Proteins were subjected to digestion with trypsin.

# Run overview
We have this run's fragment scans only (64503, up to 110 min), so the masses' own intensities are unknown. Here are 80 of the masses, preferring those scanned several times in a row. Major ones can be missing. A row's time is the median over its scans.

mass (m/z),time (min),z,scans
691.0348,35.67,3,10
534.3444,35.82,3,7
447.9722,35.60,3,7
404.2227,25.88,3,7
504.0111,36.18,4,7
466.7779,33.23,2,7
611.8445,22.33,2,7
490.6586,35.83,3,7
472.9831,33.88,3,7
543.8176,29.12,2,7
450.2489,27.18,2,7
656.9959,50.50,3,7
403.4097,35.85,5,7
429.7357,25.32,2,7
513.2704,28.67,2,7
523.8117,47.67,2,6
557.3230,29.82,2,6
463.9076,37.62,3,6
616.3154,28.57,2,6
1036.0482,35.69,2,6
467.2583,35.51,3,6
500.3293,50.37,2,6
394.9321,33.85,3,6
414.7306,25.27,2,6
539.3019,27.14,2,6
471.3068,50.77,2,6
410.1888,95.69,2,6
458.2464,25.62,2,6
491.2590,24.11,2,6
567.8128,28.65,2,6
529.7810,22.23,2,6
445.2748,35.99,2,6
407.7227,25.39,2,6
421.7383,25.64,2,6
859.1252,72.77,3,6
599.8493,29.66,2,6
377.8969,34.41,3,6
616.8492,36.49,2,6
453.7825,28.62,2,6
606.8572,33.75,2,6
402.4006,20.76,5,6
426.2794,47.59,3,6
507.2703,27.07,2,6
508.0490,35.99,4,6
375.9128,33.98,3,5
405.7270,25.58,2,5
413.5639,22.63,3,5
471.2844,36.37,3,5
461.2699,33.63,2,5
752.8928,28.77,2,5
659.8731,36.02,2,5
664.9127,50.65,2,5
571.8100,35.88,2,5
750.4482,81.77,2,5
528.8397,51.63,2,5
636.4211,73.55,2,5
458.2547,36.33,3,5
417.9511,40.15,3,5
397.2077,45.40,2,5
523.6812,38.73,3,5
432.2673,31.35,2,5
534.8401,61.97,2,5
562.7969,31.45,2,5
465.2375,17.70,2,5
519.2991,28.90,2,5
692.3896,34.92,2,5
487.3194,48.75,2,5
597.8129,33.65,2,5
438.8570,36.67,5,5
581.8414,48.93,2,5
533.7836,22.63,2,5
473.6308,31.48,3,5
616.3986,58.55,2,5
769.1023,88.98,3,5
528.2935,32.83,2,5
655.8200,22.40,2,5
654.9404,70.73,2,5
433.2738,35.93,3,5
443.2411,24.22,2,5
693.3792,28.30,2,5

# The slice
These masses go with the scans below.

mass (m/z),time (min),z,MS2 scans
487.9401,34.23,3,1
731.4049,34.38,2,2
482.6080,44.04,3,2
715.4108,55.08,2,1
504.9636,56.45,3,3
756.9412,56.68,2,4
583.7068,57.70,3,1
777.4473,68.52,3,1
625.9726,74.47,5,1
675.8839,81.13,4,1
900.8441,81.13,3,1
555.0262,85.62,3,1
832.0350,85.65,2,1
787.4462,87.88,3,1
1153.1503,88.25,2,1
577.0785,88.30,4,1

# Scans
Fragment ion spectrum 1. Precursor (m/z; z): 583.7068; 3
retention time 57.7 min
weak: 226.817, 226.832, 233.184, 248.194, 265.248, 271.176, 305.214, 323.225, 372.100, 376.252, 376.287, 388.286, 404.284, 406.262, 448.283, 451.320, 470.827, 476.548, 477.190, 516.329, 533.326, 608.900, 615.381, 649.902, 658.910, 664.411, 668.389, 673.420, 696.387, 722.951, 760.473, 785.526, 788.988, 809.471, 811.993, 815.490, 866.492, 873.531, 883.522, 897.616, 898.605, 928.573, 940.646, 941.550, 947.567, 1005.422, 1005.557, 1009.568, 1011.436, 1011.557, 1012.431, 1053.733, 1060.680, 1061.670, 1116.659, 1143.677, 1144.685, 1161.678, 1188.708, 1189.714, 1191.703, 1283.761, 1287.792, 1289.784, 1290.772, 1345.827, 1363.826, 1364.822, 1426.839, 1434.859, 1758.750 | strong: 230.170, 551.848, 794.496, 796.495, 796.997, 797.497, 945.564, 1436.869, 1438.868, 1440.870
Annotation:
305.214 intact tag
376.287 a1
404.284 b1
451.320 y1
470.827 y3(2+)
533.326 b2
608.900 y5(2+)
649.902 b6(2+)
664.411 y6-18(2+)
668.389 a3
673.420 y6(2+)
696.387 b3
809.471 b4
866.492 b5
940.646 y3
1053.733 y4
1345.827 y6
Best candidate: (+304.21)-VEYLGK(+304.21)K(+304.21) - 0.90

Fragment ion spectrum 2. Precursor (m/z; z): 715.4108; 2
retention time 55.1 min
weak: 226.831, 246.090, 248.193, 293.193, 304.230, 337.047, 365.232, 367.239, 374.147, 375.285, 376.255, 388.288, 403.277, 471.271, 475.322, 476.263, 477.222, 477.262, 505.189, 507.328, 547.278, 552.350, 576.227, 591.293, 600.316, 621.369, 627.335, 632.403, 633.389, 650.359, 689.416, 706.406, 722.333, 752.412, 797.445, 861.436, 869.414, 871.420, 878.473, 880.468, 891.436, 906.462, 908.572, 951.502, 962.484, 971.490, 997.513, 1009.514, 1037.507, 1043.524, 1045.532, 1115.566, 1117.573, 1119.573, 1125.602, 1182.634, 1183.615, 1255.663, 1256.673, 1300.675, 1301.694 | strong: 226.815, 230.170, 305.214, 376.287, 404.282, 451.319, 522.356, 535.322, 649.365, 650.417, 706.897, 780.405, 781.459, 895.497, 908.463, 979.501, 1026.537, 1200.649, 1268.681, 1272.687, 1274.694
Annotation:
246.090 MN internal
305.214 intact tag
374.147 NMQ internal
376.287 a1
404.282 b1
451.319 y1
505.189 MNMQ internal
507.328 a2
522.356 y2
535.322 b2
621.369 a3
632.403 y3-18
633.389 y3-17
649.365 b3
650.417 y3
706.406 prec-18(2+)
706.897 prec-17(2+)
752.412 a4
780.405 b4
781.459 y4
878.473 y5-17
880.468 a5
891.436 b5-17
895.497 y5
908.463 b5
951.502 a6
979.501 b6
1009.514 y6-17
1026.537 y6
Best candidate: (+304.21)-VMNMQAK(+304.21) - 0.99

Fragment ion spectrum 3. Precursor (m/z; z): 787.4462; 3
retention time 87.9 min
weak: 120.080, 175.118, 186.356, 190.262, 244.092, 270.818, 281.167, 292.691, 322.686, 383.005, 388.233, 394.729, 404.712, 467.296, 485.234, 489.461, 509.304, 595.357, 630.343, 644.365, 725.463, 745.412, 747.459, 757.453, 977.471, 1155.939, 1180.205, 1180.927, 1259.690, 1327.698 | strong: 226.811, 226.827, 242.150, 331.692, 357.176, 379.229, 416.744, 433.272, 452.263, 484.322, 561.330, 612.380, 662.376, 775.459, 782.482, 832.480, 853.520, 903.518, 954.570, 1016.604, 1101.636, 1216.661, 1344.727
Annotation:
120.080 imm(F)
175.118 y1
242.150 LQ internal
244.092 QD internal
357.176 LQD internal
433.272 b1
467.296 y4-17
484.322 y4
561.330 b2
595.357 y5-17
612.380 y5
644.365 b3-18
662.376 b3
725.463 y6
757.453 b4-18
775.459 b4
782.482 y7
832.480 b5
853.520 y8
903.518 b6
954.570 y9
1016.604 b7
1101.636 y10
1216.661 y11
1259.690 b9
1327.698 y12-17
1344.727 y12
Best candidate: (+304.21)-QQTIGALQDFTAGLQPVLR - 0.99

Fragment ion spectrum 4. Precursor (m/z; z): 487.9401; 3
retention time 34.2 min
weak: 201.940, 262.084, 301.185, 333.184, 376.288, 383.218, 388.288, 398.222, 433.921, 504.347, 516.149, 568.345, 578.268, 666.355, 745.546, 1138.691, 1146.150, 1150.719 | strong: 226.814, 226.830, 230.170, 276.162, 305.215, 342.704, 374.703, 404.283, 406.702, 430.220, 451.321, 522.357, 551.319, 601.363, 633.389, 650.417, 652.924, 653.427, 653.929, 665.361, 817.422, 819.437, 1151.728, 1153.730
Against scan 2, the neutral mass is about 31.99 Da heavier. Shared peaks include that scan's b1, y1, y2 and y3.
Annotation:
305.215 intact tag
376.288 a1
404.283 b1
451.321 y1
504.347 y2-18
522.357 y2
551.319 b2
601.363 b3-64
633.389 y3-17
650.417 y3
665.361 b3
Best candidate: (+304.21)-VM(+15.99)NM(+15.99)QAK(+304.21) - 0.99

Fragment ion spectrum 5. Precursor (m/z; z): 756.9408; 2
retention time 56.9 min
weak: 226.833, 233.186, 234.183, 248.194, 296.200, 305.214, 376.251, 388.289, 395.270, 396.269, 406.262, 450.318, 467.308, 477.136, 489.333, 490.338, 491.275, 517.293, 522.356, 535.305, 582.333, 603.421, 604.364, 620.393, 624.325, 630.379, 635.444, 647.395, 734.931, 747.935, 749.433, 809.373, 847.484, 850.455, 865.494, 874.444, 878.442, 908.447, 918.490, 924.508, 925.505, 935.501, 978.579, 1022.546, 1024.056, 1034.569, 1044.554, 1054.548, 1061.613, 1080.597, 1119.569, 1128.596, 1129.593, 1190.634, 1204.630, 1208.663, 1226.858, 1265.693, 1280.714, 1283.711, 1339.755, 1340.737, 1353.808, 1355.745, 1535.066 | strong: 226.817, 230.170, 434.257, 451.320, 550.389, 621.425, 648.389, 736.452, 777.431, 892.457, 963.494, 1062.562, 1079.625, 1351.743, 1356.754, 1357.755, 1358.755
Annotation:
305.214 intact tag
406.262 a1
434.257 b1
451.320 y1
517.293 b2-18
535.305 b2
550.389 y2
620.393 a3
621.425 y3
630.379 b3-18
648.389 b3
736.452 y4
747.935 prec-18(2+)
749.433 a4
777.431 b4
847.484 y5-18
865.494 y5
874.444 b5-18
892.457 b5
935.501 a6
963.494 b6
978.579 y6
1034.569 a7
1044.554 b7-18
1061.613 y7-18
1062.562 b7
1079.625 y7
Best candidate: (+304.21)-ETLEDAVK(+304.21) - 0.99

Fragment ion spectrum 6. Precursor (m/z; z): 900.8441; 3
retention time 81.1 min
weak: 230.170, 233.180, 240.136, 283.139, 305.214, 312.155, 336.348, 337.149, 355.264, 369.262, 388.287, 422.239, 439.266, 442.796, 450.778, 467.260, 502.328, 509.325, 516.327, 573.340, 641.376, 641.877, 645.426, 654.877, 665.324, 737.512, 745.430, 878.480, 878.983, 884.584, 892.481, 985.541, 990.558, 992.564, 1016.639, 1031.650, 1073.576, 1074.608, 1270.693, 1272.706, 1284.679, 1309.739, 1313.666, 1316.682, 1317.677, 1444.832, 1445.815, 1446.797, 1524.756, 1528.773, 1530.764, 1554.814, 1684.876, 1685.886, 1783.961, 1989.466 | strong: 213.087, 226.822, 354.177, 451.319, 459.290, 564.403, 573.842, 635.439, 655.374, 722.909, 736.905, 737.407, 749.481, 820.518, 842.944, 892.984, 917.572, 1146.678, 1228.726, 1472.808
Annotation:
213.087 PD internal
283.139 PAN internal
305.214 intact tag
312.155 PDV internal
354.177 PANA internal
369.262 b1(2+)
442.796 b2(2+)
450.778 y6-17(2+)
451.319 y1
459.290 y6(2+)
467.260 PANAI internal
516.327 b3(2+)
564.403 y2
573.842 b4(2+)
635.439 y3
655.374 b5(2+)
736.905 b6(2+)
737.407 b6(2+) isotope
737.512 b1
749.481 y4
820.518 y5
842.944 b8(2+)
884.584 b2
892.481 b9(2+)
892.984 b9(2+) isotope
917.572 y6
1016.639 y7
1031.650 b3
1146.678 b4
1228.726 y9
1309.739 b5
1472.808 b6
1684.876 b8
1685.886 b8 isotope
1783.961 b9
Best candidate: (+304.21)-K(+304.21)FFDYYPDVPANAIK(+304.21) - 0.99

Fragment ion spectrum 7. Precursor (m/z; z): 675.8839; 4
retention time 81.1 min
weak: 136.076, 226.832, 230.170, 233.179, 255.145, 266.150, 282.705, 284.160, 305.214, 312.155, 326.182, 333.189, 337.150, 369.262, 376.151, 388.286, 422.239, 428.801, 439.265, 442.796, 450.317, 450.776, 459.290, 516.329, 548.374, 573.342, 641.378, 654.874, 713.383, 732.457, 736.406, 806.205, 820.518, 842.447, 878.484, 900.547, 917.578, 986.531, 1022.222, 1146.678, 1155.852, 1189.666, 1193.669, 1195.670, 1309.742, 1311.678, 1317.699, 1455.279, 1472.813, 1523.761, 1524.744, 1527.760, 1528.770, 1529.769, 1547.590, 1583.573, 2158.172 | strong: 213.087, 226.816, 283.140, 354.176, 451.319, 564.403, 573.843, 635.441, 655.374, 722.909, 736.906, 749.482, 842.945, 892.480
Same neutral mass as scan 6, at another charge and at about the same time. The peaks in common include that scan's b9(2+), y1, y2, y3, y4, y5, y6 and y6(2+).
Annotation:
136.076 imm(Y)
213.087 PD internal
282.705 y2(2+)
283.140 PAN internal
305.214 intact tag
312.155 PDV internal
354.176 PANA internal
369.262 b1(2+)
376.151 YPD internal
442.796 b2(2+)
450.776 y6-17(2+)
451.319 y1
459.290 y6(2+)
516.329 b3(2+)
564.403 y2
573.843 b4(2+)
635.441 y3
655.374 b5(2+)
732.457 y4-17
736.906 b6(2+)
749.482 y4
820.518 y5
842.945 b8(2+)
892.480 b9(2+)
900.547 y6-17
917.578 y6
1146.678 b4
1309.742 b5
1472.813 b6
Best candidate: (+304.21)-K(+304.21)FFDYYPDVPANAIK(+304.21) - 0.99

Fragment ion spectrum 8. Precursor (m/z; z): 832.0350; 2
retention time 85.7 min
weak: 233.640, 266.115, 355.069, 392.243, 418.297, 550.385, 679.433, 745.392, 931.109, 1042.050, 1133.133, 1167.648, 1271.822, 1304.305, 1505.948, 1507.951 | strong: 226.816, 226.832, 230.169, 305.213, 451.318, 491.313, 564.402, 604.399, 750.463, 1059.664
Annotation:
305.213 intact tag
392.243 b1
451.318 y1
491.313 b2
564.402 y2
604.399 b3
679.433 y3
750.463 y4
1059.664 y7
1271.822 y9
Best candidate: (+304.21)-SVLPIVADIK(+304.21) - 0.99

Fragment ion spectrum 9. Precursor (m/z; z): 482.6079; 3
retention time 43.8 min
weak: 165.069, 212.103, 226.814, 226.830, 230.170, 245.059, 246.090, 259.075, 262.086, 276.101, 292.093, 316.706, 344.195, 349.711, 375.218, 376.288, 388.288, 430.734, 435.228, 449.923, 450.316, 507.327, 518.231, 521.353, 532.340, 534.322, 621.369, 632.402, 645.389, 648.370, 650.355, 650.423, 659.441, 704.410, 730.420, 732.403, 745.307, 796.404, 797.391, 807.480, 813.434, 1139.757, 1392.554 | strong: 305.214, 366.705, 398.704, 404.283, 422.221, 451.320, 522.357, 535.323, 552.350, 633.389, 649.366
Relative to scan 4, this peptide measures about 16.00 Da lighter. Recurring here: scan 4's b1, y1 and y2. Shifted by that mass: scan 4's b2 to 535.323, b3 to 649.366.
Annotation:
246.090 MN internal
262.086 NM(+15.99) internal
276.101 M(+15.99)Q internal
305.214 intact tag
376.288 a1
404.283 b1
451.320 y1
507.327 a2
522.357 y2
535.323 b2
621.369 a3
632.402 y3-18
633.389 y3-17
649.366 b3
732.403 b4-64
796.404 b4
Best candidate: (+304.21)-VMNM(+15.99)QAK(+304.21) - 0.99

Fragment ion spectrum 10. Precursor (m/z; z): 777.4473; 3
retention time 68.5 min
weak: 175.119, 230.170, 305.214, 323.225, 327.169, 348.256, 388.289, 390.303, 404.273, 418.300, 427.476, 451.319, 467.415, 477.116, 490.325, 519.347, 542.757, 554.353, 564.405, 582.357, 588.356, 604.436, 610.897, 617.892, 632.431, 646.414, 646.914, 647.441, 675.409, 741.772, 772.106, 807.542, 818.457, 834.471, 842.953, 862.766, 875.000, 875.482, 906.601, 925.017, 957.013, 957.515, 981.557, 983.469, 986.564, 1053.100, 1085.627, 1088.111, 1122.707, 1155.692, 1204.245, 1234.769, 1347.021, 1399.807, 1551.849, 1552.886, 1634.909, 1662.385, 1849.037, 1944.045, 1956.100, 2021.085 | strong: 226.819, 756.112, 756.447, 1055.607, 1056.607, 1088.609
Annotation:
175.119 y1
305.214 intact tag
390.303 a1
404.273 y4(2+)
418.300 b1
519.347 b2
604.436 a3
617.892 y8(2+)
632.431 b3
675.409 y9(2+)
756.112 prec-64(3+)
756.447 prec-64(3+) isotope
807.542 y4
906.601 y5
925.017 y14-64(2+)
957.013 y14(2+)
957.515 y14(2+) isotope
1234.769 y8
1551.849 y11
1634.909 y12-64
1849.037 y14-64
Best candidate: (+304.21)-LTLM(+15.99)SDDLTNVTVK(+304.21)R - 0.90

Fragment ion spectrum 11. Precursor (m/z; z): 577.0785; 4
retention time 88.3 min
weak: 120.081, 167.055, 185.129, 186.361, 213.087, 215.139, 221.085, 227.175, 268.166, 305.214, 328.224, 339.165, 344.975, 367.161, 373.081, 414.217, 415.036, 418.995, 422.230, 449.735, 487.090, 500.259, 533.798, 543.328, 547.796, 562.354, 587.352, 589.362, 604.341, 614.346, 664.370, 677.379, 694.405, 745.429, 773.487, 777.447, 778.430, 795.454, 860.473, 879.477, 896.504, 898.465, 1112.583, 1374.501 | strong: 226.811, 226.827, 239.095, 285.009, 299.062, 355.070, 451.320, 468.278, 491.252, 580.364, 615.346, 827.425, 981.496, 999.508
Annotation:
120.081 imm(F)
185.129 LA internal
213.087 PD internal
215.139 TI internal
227.175 IL internal
305.214 intact tag
328.224 TIL internal
451.320 y1
468.278 b1
562.354 y2-18
580.364 y2
587.352 a2
615.346 b2
677.379 y3-17
694.405 y3
777.447 y4-18
778.430 y4-17
795.454 y4
827.425 b4
879.477 y5-17
896.504 y5
898.465 b5
981.496 b6-18
999.508 b6
Best candidate: (+304.21)-YFPDATILALTTNEK(+304.21) - 0.99

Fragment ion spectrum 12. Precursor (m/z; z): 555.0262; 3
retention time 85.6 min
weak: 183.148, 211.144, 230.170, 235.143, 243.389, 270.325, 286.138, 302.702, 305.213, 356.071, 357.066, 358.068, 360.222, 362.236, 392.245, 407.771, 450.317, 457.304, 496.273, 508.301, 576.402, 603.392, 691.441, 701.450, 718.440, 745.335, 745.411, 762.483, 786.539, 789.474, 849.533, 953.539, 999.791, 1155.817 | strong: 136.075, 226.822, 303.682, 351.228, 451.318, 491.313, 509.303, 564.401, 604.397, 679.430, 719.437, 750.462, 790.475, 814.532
Same neutral mass as scan 8, at another charge and at about the same time. Recurring here: scan 8's b1, b2, b3, y1, y2, y3 and y4.
Annotation:
286.138 VAD internal
305.213 intact tag
392.245 b1
451.318 y1
491.313 b2
496.273 PIVAD internal
564.401 y2
576.402 a3
604.397 b3
679.430 y3
701.450 b4
750.462 y4
786.539 a5
814.532 b5
849.533 y5
Best candidate: (+304.21)-SVLPIVADIK(+304.21) - 0.99

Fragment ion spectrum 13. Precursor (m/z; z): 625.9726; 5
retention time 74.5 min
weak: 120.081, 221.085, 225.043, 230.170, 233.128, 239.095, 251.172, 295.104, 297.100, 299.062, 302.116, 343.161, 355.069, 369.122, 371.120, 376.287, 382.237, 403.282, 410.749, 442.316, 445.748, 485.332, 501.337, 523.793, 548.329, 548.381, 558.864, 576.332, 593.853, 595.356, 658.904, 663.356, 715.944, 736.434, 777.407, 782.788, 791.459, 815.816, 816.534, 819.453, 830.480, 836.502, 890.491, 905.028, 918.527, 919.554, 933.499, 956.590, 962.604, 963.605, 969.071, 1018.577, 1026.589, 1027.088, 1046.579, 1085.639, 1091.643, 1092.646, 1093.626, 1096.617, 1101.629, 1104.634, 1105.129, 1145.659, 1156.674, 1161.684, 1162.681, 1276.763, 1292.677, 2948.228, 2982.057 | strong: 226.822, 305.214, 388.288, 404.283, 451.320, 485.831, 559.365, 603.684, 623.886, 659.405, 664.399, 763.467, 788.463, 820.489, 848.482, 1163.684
Annotation:
120.081 imm(F)
305.214 intact tag
343.161 DNL internal
376.287 a1
404.283 b1
442.316 y2(2+)
451.320 y1
485.831 y3(2+)
501.337 b2
559.365 y4(2+)
623.886 y5(2+)
659.405 y6(2+)
664.399 b3
715.944 y7(2+)
736.434 y11(3+)
763.467 b4
777.407 DK(+304.21)DN internal
788.463 y13(3+)
791.459 b9(2+)
820.489 b5
830.480 y9(2+)
848.482 b10(2+)
905.028 b11(2+)
919.554 b6
Best candidate: (+304.21)-VPYVGVDK(+304.21)DNLAEFSK(+304.21)K(+304.21) - 0.99

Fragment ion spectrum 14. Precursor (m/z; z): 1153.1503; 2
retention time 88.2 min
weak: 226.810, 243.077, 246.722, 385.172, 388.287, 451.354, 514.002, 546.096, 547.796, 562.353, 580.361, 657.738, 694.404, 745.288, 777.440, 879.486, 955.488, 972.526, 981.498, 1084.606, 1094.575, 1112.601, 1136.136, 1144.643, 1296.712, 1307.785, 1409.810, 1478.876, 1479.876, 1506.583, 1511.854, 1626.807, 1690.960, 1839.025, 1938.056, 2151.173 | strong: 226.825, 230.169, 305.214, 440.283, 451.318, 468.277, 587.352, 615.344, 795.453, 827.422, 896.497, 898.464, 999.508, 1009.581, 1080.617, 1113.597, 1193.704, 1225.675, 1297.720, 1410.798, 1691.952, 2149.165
The same neutral mass as scan 11, in a different charge state and at about the same time. Shared peaks include that scan's b4, b5, b6, y1, y2, y3, y4 and y5.
Annotation:
305.214 intact tag
385.172 PDAT internal
440.283 a1
451.318 y1
468.277 b1
562.353 y2-18
580.361 y2
587.352 a2
615.344 b2
694.404 y3
777.440 y4-18
795.453 y4
827.422 b4
896.497 y5
898.464 b5
981.498 b6-18
999.508 b6
1009.581 y6
1080.617 y7
1094.575 b7-18
1112.601 b7
1144.643 prec-17(2+)
1193.704 y8
1225.675 b8
1296.712 b9
1297.720 b9 isotope
1409.810 b10
1478.876 y11
1479.876 y11 isotope
1690.960 y13
1691.952 y13 isotope
Best candidate: (+304.21)-YFPDATILALTTNEK(+304.21) - 0.99

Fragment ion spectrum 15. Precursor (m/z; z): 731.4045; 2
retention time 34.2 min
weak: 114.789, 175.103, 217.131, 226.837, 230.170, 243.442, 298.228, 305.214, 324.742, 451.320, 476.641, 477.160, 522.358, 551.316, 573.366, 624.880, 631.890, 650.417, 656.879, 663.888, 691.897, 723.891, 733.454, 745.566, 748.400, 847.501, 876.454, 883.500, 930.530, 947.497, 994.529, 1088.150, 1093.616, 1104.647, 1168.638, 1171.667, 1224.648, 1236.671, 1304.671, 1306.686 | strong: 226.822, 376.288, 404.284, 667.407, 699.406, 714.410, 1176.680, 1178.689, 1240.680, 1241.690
The same neutral mass as scan 4, at another charge and at about the same time. Shared peaks include that scan's b1, b2, y1, y2 and y3.
Annotation:
305.214 intact tag
376.288 a1
404.284 b1
451.320 y1
522.358 y2
551.316 b2
650.417 y3
699.406 prec-64(2+)
733.454 y4-64
748.400 b4-64
847.501 y5-64
876.454 b5-64
947.497 b6-64
994.529 y6-64
Best candidate: (+304.21)-VM(+15.99)NM(+15.99)QAK(+304.21) - 0.90

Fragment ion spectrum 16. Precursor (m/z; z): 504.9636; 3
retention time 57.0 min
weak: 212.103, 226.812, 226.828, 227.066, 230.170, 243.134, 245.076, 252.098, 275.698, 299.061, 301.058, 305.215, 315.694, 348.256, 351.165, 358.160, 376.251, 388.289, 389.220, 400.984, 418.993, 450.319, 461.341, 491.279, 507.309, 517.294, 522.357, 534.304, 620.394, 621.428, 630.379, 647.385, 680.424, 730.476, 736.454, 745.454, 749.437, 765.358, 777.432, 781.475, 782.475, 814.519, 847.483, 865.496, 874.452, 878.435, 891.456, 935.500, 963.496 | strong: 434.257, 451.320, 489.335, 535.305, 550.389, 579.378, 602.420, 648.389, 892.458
The same neutral mass as scan 5, at another charge and at about the same time. The peaks in common include scan 5's b4, b5, b6, y1, y2, y3, y4 and y5.
Annotation:
227.066 ED-18 internal
243.134 LE internal
245.076 ED internal
275.698 y2(2+)
305.215 intact tag
358.160 LED internal
434.257 b1
451.320 y1
507.309 a2
517.294 b2-18
535.305 b2
550.389 y2
620.394 a3
621.428 y3
630.379 b3-18
648.389 b3
736.454 y4
749.437 a4
777.432 b4
847.483 y5-18
865.496 y5
874.452 b5-18
892.458 b5
935.500 a6
963.496 b6
Best candidate: (+304.21)-ETLEDAVK(+304.21) - 0.99
Probable co-eluting peptide: (+304.21)-AILQTTGAK(+304.21) (3+, m/z 504.32): b2 489.335, y2 522.357, y3 579.378, b3 602.420, y4 680.424, b4 730.476, y5 781.475

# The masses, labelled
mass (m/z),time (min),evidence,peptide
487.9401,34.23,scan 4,(+304.21)-VM(+15.99)NM(+15.99)QAK(+304.21)
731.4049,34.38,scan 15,(+304.21)-VM(+15.99)NM(+15.99)QAK(+304.21)
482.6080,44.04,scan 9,(+304.21)-VMNM(+15.99)QAK(+304.21)
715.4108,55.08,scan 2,(+304.21)-VMNMQAK(+304.21)
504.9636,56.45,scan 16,(+304.21)-ETLEDAVK(+304.21)
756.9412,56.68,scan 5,(+304.21)-ETLEDAVK(+304.21)
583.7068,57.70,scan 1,(+304.21)-VEYLGK(+304.21)K(+304.21)
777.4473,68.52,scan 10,(+304.21)-LTLM(+15.99)SDDLTNVTVK(+304.21)R
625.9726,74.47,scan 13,(+304.21)-VPYVGVDK(+304.21)DNLAEFSK(+304.21)K(+304.21)
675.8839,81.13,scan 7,(+304.21)-K(+304.21)FFDYYPDVPANAIK(+304.21)
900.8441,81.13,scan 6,(+304.21)-K(+304.21)FFDYYPDVPANAIK(+304.21)
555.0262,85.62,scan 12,(+304.21)-SVLPIVADIK(+304.21)
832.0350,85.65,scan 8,(+304.21)-SVLPIVADIK(+304.21)
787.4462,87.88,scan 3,(+304.21)-QQTIGALQDFTAGLQPVLR
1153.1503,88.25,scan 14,(+304.21)-YFPDATILALTTNEK(+304.21)
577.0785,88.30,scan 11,(+304.21)-YFPDATILALTTNEK(+304.21)